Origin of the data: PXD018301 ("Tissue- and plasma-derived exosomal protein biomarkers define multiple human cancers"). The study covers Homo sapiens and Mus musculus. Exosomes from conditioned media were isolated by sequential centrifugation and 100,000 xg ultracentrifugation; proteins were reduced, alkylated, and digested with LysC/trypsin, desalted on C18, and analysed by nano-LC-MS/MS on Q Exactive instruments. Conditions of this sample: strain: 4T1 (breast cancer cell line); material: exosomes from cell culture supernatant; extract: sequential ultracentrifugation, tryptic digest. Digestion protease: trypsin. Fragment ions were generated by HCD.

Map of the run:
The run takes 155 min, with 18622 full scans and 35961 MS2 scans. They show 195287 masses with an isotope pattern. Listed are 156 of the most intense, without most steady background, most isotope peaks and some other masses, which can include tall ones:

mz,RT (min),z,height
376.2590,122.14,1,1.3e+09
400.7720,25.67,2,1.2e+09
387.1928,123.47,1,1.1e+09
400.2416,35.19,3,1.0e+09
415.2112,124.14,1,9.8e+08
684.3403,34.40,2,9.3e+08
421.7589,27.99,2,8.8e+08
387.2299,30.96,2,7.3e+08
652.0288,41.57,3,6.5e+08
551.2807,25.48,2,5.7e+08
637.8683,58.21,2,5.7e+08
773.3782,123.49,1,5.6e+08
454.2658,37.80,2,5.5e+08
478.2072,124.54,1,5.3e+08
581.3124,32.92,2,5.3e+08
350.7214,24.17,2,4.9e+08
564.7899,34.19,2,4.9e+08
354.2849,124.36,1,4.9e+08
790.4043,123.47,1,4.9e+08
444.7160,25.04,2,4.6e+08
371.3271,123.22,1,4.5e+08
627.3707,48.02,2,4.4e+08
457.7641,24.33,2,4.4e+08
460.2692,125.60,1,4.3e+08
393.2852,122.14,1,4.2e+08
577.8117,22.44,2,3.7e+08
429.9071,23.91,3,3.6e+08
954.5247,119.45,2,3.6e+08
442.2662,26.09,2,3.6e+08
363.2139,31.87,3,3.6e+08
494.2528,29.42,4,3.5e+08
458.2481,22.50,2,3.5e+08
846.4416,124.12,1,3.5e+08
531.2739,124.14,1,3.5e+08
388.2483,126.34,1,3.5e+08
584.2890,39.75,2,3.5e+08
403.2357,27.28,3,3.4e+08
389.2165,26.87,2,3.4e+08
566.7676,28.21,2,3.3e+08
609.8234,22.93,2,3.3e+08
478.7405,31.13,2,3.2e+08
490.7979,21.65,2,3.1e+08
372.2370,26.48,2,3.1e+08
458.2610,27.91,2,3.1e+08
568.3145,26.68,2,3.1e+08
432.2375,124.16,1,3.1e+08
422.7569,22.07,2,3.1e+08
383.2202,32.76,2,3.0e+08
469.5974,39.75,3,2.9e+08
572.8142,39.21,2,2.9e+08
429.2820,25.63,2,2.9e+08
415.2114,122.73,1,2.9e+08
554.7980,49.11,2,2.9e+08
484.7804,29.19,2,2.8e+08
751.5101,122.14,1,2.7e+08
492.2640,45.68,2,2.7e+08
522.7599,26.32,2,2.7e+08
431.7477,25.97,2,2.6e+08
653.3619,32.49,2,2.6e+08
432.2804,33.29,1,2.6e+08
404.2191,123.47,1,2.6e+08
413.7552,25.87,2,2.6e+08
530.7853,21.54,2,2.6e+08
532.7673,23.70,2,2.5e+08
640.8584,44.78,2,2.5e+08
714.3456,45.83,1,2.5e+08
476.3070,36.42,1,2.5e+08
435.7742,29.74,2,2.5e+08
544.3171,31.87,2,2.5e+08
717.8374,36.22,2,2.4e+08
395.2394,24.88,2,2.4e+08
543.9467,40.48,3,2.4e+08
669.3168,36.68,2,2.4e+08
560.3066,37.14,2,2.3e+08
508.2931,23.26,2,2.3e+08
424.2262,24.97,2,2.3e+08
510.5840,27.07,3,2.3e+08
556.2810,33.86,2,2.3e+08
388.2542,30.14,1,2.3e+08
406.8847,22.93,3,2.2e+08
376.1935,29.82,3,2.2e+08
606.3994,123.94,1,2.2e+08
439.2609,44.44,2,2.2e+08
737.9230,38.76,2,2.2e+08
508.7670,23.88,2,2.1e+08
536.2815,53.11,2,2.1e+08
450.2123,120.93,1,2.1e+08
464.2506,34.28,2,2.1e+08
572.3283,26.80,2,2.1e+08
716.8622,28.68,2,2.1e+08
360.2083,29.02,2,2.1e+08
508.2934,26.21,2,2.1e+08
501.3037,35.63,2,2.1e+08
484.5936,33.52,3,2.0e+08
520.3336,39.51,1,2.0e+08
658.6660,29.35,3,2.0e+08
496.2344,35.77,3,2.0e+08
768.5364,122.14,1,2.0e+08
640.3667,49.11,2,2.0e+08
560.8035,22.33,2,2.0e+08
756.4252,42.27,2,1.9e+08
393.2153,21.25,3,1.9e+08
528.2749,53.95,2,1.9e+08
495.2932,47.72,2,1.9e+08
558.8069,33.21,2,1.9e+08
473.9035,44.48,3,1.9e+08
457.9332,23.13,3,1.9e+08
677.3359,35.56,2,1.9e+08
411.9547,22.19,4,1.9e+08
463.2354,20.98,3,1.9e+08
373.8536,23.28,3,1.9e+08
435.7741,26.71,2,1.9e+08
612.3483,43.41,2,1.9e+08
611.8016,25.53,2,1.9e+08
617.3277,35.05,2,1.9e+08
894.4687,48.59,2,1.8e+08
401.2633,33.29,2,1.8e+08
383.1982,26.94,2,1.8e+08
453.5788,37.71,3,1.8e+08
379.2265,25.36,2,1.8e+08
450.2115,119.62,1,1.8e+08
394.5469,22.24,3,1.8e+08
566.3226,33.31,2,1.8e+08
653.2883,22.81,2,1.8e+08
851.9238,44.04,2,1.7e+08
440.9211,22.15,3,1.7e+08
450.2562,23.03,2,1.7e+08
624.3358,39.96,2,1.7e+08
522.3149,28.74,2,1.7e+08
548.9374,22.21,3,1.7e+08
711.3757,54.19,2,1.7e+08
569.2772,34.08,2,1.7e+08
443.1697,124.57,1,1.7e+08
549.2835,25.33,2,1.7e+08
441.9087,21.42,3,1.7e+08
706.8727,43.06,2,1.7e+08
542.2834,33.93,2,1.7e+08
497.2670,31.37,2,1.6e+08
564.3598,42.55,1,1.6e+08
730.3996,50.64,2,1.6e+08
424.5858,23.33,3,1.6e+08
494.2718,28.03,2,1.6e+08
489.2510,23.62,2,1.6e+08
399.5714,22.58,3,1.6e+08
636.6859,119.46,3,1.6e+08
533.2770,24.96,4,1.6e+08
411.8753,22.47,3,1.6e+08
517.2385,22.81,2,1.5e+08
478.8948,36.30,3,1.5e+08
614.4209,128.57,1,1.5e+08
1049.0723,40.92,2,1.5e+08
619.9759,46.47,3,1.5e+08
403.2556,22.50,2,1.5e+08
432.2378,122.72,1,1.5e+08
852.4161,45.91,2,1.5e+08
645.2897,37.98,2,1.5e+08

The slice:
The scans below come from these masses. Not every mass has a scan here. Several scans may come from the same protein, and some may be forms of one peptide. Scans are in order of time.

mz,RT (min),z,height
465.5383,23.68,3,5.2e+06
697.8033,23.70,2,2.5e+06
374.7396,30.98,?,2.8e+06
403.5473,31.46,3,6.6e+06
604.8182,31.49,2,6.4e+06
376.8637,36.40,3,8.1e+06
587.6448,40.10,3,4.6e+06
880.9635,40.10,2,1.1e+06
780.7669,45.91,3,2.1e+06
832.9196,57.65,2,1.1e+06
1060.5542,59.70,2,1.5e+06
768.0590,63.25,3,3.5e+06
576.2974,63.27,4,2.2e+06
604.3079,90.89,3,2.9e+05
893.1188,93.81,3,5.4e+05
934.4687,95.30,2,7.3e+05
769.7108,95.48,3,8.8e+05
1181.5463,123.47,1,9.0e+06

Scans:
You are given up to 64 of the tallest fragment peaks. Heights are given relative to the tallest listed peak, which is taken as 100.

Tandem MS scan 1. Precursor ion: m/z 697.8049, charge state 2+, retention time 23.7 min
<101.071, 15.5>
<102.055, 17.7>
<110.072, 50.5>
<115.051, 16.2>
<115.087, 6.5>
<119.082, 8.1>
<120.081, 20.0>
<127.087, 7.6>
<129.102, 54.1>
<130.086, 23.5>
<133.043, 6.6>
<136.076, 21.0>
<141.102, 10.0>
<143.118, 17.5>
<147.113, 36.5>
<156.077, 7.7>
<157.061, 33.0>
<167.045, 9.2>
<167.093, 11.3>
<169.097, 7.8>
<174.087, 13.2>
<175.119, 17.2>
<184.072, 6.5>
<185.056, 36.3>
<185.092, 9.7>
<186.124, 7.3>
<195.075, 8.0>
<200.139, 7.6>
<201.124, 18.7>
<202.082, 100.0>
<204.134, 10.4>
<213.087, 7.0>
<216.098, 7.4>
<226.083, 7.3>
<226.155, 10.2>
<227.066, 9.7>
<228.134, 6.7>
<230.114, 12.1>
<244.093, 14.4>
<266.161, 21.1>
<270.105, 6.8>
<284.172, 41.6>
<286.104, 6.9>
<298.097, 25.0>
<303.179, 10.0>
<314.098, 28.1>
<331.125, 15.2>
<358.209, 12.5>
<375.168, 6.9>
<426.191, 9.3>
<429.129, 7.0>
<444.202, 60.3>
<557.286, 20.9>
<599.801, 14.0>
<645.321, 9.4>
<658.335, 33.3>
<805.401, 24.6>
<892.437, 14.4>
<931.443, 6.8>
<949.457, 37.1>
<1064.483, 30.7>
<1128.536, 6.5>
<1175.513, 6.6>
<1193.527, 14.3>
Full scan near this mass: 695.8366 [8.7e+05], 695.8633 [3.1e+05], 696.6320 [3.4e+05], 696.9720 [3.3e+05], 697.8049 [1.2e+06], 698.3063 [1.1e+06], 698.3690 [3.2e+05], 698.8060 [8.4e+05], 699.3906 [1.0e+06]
Putative peptide: SNEDGSFTIC(cam)HK
Confidence: 99%
Close rivals: n/a
Assigned peaks: 102.055 -> immonium E, 110.072 -> immonium H, 120.081 -> immonium F, 129.102 -> y1-H2O, 130.086 -> y1-NH3, 133.043 -> immonium C(cam), 147.113 -> y1, 174.087 -> a2, 184.072 -> b2-H2O, 185.056 -> b2-NH3, 202.082 -> b2, 216.098 -> NE-CO internal, 226.083 -> NE-H2O internal, 244.093 -> NE internal, 266.161 -> y2-H2O, 284.172 -> y2, 298.097 -> C(cam)H internal, 314.098 -> b3-NH3, 331.125 -> b3, 375.168 -> TIC(cam) internal, 426.191 -> y3-H2O, 429.129 -> b4-NH3, 444.202 -> y3, 557.286 -> y4, 658.335 -> y5, 805.401 -> y6, 892.437 -> y7, 931.443 -> y8-H2O, 949.457 -> y8, 1064.483 -> y9, 1175.513 -> y10-H2O, 1193.527 -> y10

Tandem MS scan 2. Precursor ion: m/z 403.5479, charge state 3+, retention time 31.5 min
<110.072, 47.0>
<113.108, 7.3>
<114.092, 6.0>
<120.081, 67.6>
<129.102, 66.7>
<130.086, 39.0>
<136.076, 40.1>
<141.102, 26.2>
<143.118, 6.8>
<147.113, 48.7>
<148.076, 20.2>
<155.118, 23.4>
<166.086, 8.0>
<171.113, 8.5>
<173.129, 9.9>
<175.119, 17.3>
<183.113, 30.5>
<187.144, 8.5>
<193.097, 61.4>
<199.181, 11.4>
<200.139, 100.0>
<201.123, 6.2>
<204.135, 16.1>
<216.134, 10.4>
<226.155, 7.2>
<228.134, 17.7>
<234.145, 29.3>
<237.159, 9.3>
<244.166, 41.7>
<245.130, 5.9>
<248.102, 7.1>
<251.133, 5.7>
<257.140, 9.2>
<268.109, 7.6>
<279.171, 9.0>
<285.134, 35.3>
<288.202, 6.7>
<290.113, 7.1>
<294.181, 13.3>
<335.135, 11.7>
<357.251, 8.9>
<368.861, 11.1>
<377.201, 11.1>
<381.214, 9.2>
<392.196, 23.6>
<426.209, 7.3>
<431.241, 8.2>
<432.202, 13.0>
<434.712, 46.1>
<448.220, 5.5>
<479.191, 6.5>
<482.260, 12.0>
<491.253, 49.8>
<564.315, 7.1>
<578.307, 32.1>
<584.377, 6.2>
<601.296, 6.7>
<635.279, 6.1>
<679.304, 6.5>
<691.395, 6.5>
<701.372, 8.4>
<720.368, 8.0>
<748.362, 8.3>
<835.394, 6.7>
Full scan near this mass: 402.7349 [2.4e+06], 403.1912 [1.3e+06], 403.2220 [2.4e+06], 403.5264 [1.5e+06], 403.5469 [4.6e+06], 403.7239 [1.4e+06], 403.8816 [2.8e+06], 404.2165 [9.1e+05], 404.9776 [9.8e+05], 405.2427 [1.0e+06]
Putative peptide: NLLDRDTFSK
Confidence: 99%
Close rivals: n/a
Assigned peaks: 120.081 -> immonium F, 129.102 -> y1-H2O, 130.086 -> y1-NH3, 147.113 -> y1, 200.139 -> a2, 216.134 -> y2-H2O, 228.134 -> b2, 234.145 -> y2, 377.201 -> y6^2, 381.214 -> y3, 434.712 -> y7^2, 482.260 -> y4, 491.253 -> y8^2

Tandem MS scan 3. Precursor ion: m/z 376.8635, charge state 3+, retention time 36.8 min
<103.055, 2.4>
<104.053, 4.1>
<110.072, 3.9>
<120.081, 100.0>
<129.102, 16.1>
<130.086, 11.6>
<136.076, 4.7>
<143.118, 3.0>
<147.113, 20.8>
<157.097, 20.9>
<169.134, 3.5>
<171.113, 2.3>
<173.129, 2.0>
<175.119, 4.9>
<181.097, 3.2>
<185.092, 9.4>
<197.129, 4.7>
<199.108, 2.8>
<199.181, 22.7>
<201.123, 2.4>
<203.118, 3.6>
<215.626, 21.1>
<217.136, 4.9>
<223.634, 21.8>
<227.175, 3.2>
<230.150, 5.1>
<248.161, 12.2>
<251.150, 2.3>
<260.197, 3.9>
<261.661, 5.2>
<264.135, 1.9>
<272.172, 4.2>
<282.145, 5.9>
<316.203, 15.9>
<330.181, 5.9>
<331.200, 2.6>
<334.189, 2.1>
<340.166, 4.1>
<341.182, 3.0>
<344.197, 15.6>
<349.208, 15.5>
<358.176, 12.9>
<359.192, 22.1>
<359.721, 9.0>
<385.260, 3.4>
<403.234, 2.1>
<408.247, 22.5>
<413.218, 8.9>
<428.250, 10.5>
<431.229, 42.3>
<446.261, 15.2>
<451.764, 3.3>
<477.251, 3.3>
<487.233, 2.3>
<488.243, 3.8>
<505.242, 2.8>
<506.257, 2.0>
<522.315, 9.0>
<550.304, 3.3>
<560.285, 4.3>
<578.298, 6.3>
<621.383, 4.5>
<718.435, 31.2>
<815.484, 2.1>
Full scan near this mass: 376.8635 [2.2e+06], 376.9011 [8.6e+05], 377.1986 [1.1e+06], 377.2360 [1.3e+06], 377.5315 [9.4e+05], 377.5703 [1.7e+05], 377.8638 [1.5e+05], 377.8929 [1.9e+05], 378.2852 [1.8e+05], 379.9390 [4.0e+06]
Putative peptide: no peptide assigned

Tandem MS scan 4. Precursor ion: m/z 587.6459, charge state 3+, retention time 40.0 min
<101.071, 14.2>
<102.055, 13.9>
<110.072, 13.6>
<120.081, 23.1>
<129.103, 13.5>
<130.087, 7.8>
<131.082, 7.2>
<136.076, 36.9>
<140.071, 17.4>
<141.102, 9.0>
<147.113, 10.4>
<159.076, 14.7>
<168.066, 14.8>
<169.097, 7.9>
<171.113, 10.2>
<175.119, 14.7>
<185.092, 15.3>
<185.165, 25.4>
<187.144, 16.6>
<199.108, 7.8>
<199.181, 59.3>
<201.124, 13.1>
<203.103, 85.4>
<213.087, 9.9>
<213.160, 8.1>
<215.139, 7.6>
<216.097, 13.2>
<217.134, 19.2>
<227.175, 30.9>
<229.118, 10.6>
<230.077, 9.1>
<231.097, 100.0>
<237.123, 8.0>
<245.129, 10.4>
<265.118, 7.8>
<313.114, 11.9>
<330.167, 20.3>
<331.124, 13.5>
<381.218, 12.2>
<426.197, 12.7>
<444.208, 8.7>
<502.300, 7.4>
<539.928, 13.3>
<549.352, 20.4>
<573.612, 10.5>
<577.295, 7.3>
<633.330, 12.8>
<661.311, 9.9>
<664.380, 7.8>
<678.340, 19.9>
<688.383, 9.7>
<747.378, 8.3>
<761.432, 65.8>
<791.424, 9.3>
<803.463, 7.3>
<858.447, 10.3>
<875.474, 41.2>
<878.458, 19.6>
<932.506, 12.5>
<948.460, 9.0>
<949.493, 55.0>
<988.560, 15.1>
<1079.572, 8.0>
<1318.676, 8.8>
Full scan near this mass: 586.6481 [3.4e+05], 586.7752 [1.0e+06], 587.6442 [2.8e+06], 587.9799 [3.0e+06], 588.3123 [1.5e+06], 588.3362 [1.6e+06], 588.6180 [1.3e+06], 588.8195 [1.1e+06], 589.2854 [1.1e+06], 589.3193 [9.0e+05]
Putative peptide: TEVIDNTLNPDFVRK
Confidence: 99%
Close rivals: n/a
Assigned peaks: 102.055 -> immonium E, 120.081 -> immonium F, 129.103 -> y1-H2O, 130.087 -> y1-NH3, 147.113 -> y1, 203.103 -> a2, 213.087 -> b2-H2O, 231.097 -> b2, 313.114 -> DNT-H2O internal, 330.167 -> b3, 331.124 -> DNT internal, 381.218 -> y6^2, 444.208 -> IDNT internal, 549.352 -> y4, 664.380 -> y5, 761.432 -> y6, 858.447 -> y7-NH3, 875.474 -> y7, 988.560 -> y8, 1318.676 -> y11

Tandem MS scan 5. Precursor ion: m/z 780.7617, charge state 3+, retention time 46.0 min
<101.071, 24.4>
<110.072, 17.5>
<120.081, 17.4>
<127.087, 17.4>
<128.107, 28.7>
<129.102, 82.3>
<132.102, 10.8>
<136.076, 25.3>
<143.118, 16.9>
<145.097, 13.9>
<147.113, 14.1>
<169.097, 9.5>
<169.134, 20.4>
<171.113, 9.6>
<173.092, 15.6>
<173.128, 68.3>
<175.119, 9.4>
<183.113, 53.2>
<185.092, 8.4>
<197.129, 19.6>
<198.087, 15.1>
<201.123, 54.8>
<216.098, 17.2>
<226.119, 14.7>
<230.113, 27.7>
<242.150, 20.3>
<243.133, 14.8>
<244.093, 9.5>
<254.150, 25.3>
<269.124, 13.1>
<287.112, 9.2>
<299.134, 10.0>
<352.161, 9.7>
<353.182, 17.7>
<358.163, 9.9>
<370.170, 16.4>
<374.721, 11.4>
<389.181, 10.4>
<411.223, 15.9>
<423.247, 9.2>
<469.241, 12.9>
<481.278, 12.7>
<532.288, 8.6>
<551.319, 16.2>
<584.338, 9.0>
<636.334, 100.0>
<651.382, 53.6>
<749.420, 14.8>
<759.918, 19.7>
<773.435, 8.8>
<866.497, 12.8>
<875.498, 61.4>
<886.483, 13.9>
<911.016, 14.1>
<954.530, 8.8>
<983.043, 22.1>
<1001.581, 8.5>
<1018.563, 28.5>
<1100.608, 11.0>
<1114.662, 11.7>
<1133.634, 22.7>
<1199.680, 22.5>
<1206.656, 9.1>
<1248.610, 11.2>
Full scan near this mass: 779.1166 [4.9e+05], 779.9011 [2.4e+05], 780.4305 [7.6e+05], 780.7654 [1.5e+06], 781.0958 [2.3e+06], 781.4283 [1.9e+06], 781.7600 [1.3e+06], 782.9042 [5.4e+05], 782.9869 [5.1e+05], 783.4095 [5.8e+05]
Putative peptide: GIKPSPAPPPYTPPTHVLQTQI as its M+1 isotope
Confidence: 55%
Close rivals: another sequence or form (prob. 45%)
Assigned peaks: 101.071 -> immonium Q, 110.072 -> immonium H, 132.102 -> y1, 136.076 -> immonium Y, 143.118 -> a2, 171.113 -> b2, 242.150 -> b5^2, 243.133 -> y2-NH3, 353.182 -> PSPA internal, 374.721 -> b8^2, 423.247 -> b9^2, 532.288 -> PPTHV internal, 584.338 -> y5-H2O, 651.382 -> b7, 1018.563 -> y9-H2O, 1133.634 -> y10, 1206.656 -> b12

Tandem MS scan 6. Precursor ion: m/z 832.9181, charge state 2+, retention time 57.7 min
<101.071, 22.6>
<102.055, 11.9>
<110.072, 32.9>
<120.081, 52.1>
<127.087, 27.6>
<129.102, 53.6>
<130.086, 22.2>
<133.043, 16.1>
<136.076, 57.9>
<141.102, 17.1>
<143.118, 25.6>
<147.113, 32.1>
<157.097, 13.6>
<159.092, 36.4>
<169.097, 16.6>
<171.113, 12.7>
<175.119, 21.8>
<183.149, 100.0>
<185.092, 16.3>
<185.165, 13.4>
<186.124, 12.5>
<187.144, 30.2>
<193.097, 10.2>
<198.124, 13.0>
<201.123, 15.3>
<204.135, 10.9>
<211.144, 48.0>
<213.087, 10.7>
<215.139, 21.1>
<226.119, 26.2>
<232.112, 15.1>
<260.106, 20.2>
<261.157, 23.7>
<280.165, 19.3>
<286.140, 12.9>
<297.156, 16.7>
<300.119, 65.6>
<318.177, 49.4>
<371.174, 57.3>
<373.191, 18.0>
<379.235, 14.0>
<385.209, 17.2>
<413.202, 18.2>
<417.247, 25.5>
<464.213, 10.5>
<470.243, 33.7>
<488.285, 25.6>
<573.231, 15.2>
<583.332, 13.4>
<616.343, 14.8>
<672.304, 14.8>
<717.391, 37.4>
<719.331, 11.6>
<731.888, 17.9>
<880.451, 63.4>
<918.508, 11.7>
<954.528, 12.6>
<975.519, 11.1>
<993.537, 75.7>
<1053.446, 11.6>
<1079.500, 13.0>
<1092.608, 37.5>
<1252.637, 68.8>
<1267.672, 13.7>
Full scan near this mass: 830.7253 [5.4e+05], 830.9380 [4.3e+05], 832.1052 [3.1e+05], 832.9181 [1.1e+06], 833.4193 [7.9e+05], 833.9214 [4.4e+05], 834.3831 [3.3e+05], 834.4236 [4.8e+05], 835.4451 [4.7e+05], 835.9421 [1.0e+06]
Putative peptide: SDPIC(cam)VLYTQAVGNK
Confidence: 99%
Close rivals: n/a
Assigned peaks: 101.071 -> immonium Q, 129.102 -> y1-H2O, 130.086 -> y1-NH3, 133.043 -> immonium C(cam), 136.076 -> immonium Y, 143.118 -> AV-CO internal, 147.113 -> y1, 157.097 -> VG internal, 171.113 -> AV internal, 183.149 -> PI-CO internal, 185.092 -> DP-CO internal, 211.144 -> PI internal, 213.087 -> DP internal, 232.112 -> C(cam)V-CO internal, 260.106 -> C(cam)V internal, 261.157 -> y2, 300.119 -> b3, 318.177 -> y3, 371.174 -> PIC(cam) internal, 373.191 -> IC(cam)V internal, 385.209 -> a4, 413.202 -> b4, 417.247 -> y4, 464.213 -> YTQA internal, 470.243 -> PIC(cam)V internal, 488.285 -> y5, 573.231 -> b5, 583.332 -> PIC(cam)VL internal, 616.343 -> y6, 672.304 -> b6, 717.391 -> y7, 731.888 -> y13^2, 880.451 -> y8, 975.519 -> y9-H2O, 993.537 -> y9, 1092.608 -> y10, 1252.637 -> y11

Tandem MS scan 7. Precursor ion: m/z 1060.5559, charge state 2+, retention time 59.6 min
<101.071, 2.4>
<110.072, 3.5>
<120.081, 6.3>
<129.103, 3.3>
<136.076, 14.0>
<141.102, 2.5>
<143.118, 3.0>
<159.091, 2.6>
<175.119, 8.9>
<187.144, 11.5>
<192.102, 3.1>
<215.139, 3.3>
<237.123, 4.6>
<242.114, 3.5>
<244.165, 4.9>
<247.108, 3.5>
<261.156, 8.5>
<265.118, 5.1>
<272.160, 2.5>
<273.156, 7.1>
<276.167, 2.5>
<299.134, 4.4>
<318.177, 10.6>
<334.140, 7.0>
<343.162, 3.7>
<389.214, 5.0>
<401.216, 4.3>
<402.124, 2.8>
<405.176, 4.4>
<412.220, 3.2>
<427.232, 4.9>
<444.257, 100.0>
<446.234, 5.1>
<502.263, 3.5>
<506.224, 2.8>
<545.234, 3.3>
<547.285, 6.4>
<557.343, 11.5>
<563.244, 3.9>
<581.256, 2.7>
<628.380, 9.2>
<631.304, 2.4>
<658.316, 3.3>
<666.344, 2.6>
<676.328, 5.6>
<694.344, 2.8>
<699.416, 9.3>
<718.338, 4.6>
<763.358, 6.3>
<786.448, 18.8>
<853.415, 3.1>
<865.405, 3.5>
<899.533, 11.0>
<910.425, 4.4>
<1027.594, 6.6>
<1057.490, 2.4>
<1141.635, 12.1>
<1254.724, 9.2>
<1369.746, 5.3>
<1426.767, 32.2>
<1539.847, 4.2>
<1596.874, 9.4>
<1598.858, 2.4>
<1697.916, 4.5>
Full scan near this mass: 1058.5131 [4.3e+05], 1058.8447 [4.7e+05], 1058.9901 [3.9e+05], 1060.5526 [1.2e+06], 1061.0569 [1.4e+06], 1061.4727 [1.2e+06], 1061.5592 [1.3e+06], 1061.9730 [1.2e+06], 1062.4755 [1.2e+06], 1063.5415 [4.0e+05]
Putative peptide: YTSATGIGDLNQLSAAIPATR
Confidence: 99%
Close rivals: n/a
Assigned peaks: 101.071 -> immonium Q, 136.076 -> immonium Y, 175.119 -> y1, 237.123 -> a2, 247.108 -> b2-H2O, 265.118 -> b2, 272.160 -> TGI internal, 276.167 -> y2, 334.140 -> b3-H2O, 343.162 -> DLN internal, 405.176 -> b4-H2O, 427.232 -> y4-NH3, 444.257 -> y4, 506.224 -> b5-H2O, 557.343 -> y5, 563.244 -> b6-H2O, 581.256 -> b6, 628.380 -> y6, 666.344 -> a7, 676.328 -> b7-H2O, 694.344 -> b7, 699.416 -> y7, 786.448 -> y8, 899.533 -> y9, 1027.594 -> y10, 1141.635 -> y11, 1254.724 -> y12, 1369.746 -> y13, 1426.767 -> y14, 1539.847 -> y15, 1596.874 -> y16, 1697.916 -> y17

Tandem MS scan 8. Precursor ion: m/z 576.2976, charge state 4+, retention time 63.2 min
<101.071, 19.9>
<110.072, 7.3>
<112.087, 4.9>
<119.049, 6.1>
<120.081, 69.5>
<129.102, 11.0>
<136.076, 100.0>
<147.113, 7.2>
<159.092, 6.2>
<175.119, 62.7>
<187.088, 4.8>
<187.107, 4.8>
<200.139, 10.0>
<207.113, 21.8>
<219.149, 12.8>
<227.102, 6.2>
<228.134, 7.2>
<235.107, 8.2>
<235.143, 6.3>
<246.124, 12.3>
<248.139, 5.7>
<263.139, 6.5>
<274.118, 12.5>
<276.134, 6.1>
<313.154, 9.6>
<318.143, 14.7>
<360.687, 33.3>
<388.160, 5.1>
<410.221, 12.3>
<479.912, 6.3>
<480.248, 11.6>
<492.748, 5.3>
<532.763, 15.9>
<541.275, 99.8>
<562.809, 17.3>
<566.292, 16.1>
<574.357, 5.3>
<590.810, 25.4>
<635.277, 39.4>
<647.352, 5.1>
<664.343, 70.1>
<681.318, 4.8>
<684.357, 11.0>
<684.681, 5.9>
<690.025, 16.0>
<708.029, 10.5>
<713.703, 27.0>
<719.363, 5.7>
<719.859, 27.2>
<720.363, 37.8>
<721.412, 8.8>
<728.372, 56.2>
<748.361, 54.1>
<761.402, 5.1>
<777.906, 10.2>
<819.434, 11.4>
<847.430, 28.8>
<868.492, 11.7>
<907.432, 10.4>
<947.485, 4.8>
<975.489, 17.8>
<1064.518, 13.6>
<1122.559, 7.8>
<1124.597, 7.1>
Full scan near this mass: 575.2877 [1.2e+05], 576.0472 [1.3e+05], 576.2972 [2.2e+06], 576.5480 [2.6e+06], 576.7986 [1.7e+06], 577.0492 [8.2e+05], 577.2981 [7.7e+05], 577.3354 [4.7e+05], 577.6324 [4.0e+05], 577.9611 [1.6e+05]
Putative peptide: YAERDIVQFVPFRDYIDR
Confidence: 99%
Close rivals: n/a
Assigned peaks: 101.071 -> immonium Q, 112.087 -> immonium R-NH3, 120.081 -> immonium F, 136.076 -> immonium Y, 175.119 -> y1, 200.139 -> VQ-CO internal, 207.113 -> a2, 228.134 -> VQ internal, 235.107 -> b2, 248.139 -> QF-CO internal, 276.134 -> QF internal, 318.143 -> b5^2, 492.748 -> y7^2, 532.763 -> y8-NH3^2, 541.275 -> y8^2, 566.292 -> y4, 590.810 -> y9^2, 635.277 -> b5, 664.343 -> y10^2, 681.318 -> y5, 690.025 -> y16^3, 713.703 -> y17^3, 719.363 -> y11-H2O^2, 719.859 -> y11-NH3^2, 720.363 -> a6, 728.372 -> y11^2, 748.361 -> b6, 777.906 -> y12^2, 819.434 -> a7, 847.430 -> b7, 975.489 -> b8, 1064.518 -> b17^2, 1122.559 -> b9

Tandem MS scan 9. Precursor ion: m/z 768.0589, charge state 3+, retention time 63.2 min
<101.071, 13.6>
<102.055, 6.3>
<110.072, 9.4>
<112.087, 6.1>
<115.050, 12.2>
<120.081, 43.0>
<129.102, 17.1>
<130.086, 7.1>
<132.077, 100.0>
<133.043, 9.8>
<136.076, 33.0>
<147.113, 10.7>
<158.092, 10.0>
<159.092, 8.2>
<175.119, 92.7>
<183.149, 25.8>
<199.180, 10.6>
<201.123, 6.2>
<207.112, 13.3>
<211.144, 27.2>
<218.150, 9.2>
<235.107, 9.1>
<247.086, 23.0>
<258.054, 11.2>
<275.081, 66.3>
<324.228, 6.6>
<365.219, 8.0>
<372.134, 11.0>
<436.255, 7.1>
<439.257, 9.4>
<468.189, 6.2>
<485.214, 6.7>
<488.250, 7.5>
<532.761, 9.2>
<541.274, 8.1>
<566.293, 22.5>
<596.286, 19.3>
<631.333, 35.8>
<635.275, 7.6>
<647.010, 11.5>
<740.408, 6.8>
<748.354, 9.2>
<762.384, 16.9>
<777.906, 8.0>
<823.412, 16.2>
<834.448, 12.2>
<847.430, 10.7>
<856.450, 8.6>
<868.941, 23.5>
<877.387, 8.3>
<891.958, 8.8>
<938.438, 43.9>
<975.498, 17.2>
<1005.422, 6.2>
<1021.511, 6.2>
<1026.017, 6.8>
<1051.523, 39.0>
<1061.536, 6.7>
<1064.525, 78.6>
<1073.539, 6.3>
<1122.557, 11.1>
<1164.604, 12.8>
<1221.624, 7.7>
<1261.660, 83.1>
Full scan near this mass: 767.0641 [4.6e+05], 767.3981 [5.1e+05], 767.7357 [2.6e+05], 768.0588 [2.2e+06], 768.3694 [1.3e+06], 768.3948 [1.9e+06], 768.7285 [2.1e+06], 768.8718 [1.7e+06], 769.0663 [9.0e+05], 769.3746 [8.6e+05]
Same neutral mass as scan 8, in a different charge state and at about the same time. Recurring here: that scan's b6, b7, b9, b17^2, y1, y4, y8^2 and y12^2.
Putative peptide: YAERDIVQFVPFRDYIDR
Confidence: 99%
Close rivals: n/a
Assigned peaks: 101.071 -> immonium Q, 102.055 -> immonium E, 112.087 -> immonium R-NH3, 120.081 -> immonium F, 136.076 -> immonium Y, 158.092 -> y1-NH3, 175.119 -> y1, 207.112 -> a2, 235.107 -> b2, 488.250 -> b8^2, 532.761 -> y8-NH3^2, 541.274 -> y8^2, 566.293 -> y4, 635.275 -> b5, 647.010 -> y15^3, 748.354 -> b6, 762.384 -> precursor-NH3^3, 777.906 -> y12^2, 834.448 -> y13^2, 847.430 -> b7, 868.941 -> b14^2, 891.958 -> y14^2, 1026.017 -> y16-NH3^2, 1061.536 -> y17-NH3^2, 1064.525 -> b17^2, 1122.557 -> b9, 1221.624 -> b10
Looks chimeric with: NC(cam)PLIDNIC(cam)AFAK (2+), giving 147.113 -> y1, 218.150 -> y2, 275.081 -> b2, 365.219 -> y3, 372.134 -> b3, 436.255 -> y4, 485.214 -> b4, 596.286 -> y5, 823.412 -> y7, 938.438 -> y8, 1051.523 -> y9, 1164.604 -> y10, 1261.660 -> y11

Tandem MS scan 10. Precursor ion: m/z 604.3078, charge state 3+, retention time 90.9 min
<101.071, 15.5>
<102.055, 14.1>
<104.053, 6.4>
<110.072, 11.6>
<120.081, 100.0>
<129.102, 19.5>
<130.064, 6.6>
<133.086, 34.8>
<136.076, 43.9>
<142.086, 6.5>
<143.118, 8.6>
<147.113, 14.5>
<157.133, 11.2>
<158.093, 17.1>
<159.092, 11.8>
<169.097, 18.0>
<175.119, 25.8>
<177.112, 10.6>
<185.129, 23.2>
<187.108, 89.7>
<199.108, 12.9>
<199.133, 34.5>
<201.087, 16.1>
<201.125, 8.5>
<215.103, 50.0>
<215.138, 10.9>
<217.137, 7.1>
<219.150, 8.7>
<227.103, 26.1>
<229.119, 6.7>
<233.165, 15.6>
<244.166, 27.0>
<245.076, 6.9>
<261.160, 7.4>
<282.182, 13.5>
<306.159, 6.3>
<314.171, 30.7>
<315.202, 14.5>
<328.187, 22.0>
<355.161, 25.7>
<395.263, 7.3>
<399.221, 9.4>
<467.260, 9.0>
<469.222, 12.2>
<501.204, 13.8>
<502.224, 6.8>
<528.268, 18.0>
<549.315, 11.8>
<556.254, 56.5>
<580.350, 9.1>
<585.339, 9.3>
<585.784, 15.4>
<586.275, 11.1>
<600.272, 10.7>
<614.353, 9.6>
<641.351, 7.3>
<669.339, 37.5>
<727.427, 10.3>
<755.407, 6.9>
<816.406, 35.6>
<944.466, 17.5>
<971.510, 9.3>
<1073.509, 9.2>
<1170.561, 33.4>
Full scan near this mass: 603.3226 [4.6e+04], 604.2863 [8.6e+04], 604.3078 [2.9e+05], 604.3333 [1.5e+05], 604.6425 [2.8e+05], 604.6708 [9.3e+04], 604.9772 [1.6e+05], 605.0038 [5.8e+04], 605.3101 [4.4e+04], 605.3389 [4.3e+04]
Putative peptide: DVLAEIPEQFLSYMR
Confidence: 99%
Close rivals: n/a
Assigned peaks: 101.071 -> immonium Q, 102.055 -> immonium E, 104.053 -> immonium M, 120.081 -> immonium F, 136.076 -> immonium Y, 157.133 -> LA-CO internal, 158.093 -> y1-NH3, 175.119 -> y1, 185.129 -> LA internal, 187.108 -> a2, 199.108 -> PE-CO internal, 201.087 -> AE internal, 201.125 -> LS internal, 215.103 -> b2, 227.103 -> PE internal, 233.165 -> FL-CO internal, 261.160 -> FL internal, 306.159 -> y2, 314.171 -> LAE internal, 328.187 -> b3, 355.161 -> PEQ internal, 399.221 -> b4, 469.222 -> y3, 528.268 -> b5, 556.254 -> y4, 585.784 -> y9^2, 641.351 -> b6, 669.339 -> y5, 816.406 -> y6, 944.466 -> y7, 1073.509 -> y8, 1170.561 -> y9
Looks chimeric with: NAPAIIFIDELDAIAPK (3+), giving 147.113 -> y1, 244.166 -> y2, 315.202 -> y3, 467.260 -> b5, 580.350 -> b6, 614.353 -> y6, 971.510 -> y9

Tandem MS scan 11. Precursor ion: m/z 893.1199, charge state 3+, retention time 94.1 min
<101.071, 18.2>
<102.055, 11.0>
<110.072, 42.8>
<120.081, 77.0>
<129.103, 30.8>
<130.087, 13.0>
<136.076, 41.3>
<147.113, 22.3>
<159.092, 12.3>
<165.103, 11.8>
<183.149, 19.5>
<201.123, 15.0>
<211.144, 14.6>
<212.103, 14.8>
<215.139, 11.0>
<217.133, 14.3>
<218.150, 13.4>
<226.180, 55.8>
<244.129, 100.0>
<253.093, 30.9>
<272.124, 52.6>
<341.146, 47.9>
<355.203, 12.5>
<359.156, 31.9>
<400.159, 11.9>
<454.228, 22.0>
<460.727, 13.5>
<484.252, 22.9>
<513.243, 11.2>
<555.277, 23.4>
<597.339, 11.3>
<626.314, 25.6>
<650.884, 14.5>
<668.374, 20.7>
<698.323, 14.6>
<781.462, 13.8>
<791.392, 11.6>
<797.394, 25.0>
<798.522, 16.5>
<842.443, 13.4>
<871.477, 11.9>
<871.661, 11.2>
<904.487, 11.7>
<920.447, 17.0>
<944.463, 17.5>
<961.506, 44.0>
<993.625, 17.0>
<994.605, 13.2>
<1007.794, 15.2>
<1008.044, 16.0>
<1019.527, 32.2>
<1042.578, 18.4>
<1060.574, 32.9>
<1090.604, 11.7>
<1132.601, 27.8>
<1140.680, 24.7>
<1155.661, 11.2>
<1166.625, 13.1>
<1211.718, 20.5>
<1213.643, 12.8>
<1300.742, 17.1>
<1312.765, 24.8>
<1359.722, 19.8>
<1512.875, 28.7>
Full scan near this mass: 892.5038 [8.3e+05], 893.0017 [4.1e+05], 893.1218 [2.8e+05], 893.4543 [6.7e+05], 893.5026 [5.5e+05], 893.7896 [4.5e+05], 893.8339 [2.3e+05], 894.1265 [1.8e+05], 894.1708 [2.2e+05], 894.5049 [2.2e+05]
Putative peptide: HDFLGQVFC(cam)TLGEIVGSQGSRLEK
Confidence: 90%
Close rivals: n/a
Assigned peaks: 101.071 -> immonium Q, 102.055 -> immonium E, 110.072 -> immonium H, 120.081 -> immonium F, 129.103 -> y1-H2O, 130.087 -> y1-NH3, 147.113 -> y1, 244.129 -> VGS internal, 253.093 -> b2, 400.159 -> b3, 513.243 -> b4, 698.323 -> b6, 797.394 -> b7, 904.487 -> y8, 944.463 -> b8, 961.506 -> y9, 1060.574 -> y10, 1359.722 -> y13

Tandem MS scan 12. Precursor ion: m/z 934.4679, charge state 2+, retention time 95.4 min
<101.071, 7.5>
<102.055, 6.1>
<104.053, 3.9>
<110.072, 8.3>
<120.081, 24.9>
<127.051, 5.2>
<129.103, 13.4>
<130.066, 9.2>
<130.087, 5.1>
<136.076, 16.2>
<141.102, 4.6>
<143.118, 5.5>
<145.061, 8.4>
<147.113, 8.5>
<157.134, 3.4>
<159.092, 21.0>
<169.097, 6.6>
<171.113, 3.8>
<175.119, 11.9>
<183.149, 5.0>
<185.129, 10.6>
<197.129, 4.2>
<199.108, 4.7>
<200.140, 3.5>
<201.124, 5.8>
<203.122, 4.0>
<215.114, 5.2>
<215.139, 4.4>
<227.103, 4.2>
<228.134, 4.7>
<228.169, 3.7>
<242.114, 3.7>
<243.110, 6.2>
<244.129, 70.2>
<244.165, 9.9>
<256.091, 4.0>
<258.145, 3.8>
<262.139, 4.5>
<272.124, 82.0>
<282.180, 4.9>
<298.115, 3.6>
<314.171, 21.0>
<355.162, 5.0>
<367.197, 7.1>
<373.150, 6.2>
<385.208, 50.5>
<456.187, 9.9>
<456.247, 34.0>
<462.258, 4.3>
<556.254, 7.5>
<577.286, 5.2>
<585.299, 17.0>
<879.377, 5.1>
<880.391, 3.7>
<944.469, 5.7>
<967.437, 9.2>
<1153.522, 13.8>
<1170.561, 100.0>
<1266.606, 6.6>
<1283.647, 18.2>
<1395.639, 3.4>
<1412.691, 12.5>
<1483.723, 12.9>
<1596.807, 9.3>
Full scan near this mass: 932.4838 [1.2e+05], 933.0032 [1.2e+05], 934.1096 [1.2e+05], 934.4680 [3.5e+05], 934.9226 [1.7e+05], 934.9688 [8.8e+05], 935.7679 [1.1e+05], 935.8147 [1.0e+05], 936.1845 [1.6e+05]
Relative to scan 10, the neutral mass is about 57.02 Da heavier. Recurring here: that scan's y1, y4, y7 and y9. Shifted by that mass: that scan's b2 to 272.124, b3 to 385.208, b4 to 456.247.
Putative peptide: (cam)-DVLAEIPEQFLSYMR
Confidence: 65%
Close rivals: D(cam)VLAEIPEQFLSYMR (prob. 10%); another sequence or form (prob. 25%)
Assigned peaks (first sequence): 101.071 -> immonium Q, 102.055 -> immonium E, 104.053 -> immonium M, 120.081 -> immonium F, 136.076 -> immonium Y, 145.061 -> a1, 157.134 -> LA-CO internal, 175.119 -> y1, 185.129 -> LA internal, 199.108 -> PE-CO internal, 201.124 -> LS internal, 227.103 -> PE internal, 244.129 -> a2, 272.124 -> b2, 314.171 -> LAE internal, 355.162 -> PEQ internal, 367.197 -> b3-H2O, 385.208 -> b3, 456.247 -> b4, 556.254 -> y4, 944.469 -> y7, 1153.522 -> y9-NH3, 1170.561 -> y9, 1266.606 -> y10-NH3, 1283.647 -> y10, 1412.691 -> y11, 1483.723 -> y12, 1596.807 -> y13

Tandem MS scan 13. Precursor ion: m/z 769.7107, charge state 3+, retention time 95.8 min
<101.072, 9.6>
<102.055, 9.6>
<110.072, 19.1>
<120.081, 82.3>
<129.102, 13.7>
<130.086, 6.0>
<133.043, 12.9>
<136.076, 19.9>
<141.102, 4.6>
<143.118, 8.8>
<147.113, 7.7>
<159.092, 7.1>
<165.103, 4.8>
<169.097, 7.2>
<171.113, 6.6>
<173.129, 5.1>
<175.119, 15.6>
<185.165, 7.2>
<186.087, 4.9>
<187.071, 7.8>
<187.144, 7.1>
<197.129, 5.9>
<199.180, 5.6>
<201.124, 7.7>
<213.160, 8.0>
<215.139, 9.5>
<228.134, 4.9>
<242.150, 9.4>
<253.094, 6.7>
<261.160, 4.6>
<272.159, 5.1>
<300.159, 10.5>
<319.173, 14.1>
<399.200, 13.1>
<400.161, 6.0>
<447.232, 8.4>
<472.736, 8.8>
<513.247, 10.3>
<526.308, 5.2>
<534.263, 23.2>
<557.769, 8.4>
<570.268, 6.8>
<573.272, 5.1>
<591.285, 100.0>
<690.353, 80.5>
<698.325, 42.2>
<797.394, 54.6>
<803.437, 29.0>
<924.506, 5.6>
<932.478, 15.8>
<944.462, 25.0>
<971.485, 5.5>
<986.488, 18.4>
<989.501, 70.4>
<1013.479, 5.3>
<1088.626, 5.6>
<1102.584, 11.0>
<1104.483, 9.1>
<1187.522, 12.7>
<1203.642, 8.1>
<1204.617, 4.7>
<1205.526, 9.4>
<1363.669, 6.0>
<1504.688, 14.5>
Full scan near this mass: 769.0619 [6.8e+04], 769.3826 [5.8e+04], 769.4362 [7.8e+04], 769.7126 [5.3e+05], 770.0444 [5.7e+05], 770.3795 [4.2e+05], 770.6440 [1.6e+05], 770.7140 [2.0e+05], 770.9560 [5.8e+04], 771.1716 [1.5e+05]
Against scan 11, this peptide measures about 370.23 Da lighter. The peaks in common include that scan's b2, b3, b4, b6, b7 and b8. Shifted by that mass: scan 11's y8 to 534.263 (y5 here), y9 to 591.285 (y6 here), y10 to 690.353 (y7 here), y13 to 989.501 (y10 here).
Putative peptide: HDFLGQVFC(cam)TLGEIVGSQGSR
Confidence: 99%
Close rivals: n/a
Assigned peaks: 101.072 -> immonium Q, 102.055 -> immonium E, 110.072 -> immonium H, 120.081 -> immonium F, 133.043 -> immonium C(cam), 143.118 -> LG-CO internal, 171.113 -> LG internal, 175.119 -> y1, 185.165 -> IV-CO internal, 186.087 -> GQ internal, 187.071 -> GE internal, 187.144 -> TL-CO internal, 197.129 -> TL-H2O internal, 213.160 -> IV internal, 215.139 -> TL internal, 228.134 -> QV internal, 253.094 -> b2, 261.160 -> FL internal, 272.159 -> TLG internal, 319.173 -> y3, 399.200 -> b7^2, 400.161 -> b3, 447.232 -> y4, 472.736 -> b8^2, 513.247 -> b4, 534.263 -> y5, 570.268 -> b5, 573.272 -> y6-H2O, 591.285 -> y6, 690.353 -> y7, 698.325 -> b6, 797.394 -> b7, 803.437 -> y8, 932.478 -> y9, 944.462 -> b8, 971.485 -> y10-H2O, 989.501 -> y10, 1102.584 -> y11, 1104.483 -> b9, 1187.522 -> b10-H2O, 1203.642 -> y12, 1363.669 -> y13, 1504.688 -> b13

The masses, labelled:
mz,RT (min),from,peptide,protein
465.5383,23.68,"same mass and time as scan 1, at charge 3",SNEDGSFTIC(cam)HK,Cpne8
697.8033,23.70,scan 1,SNEDGSFTIC(cam)HK,Cpne8
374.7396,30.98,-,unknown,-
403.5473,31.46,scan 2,NLLDRDTFSK,Cpne8
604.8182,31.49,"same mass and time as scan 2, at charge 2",NLLDRDTFSK,Cpne8
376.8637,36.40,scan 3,unknown,-
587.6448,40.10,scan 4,TEVIDNTLNPDFVRK,Cpne8 (or a close relative)
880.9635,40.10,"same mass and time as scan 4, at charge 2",TEVIDNTLNPDFVRK,Cpne8 (or a close relative)
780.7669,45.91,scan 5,GIKPSPAPPPYTPPTHVLQTQI as its M+1 isotope (uncertain),"Cpne8, if the peptide is right"
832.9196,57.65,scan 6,SDPIC(cam)VLYTQAVGNK,Cpne8
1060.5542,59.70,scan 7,YTSATGIGDLNQLSAAIPATR,Cpne8
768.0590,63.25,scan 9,YAERDIVQFVPFRDYIDR,Cpne8
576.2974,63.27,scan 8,YAERDIVQFVPFRDYIDR,Cpne8
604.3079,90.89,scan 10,DVLAEIPEQFLSYMR,Cpne8
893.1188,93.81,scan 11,HDFLGQVFC(cam)TLGEIVGSQGSRLEK,Cpne8
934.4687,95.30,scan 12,(cam)-DVLAEIPEQFLSYMR (uncertain),"Cpne8, if the peptide is right"
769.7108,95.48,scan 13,HDFLGQVFC(cam)TLGEIVGSQGSR,Cpne8
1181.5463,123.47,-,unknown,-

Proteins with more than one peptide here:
- Scans 1, 2, 4, 6, 7, 8, 9, 10, 11 and 13: 9 peptides of Copine-8 (Cpne8, Q9DC53). These scans cover residues 18-38, 47-71, 79-93, 123-146, 200-211, 508-525 and 539-553 of its 577 residues. 1 of the peptides could also come from a close relative. Scans 5 and 12 may belong here too.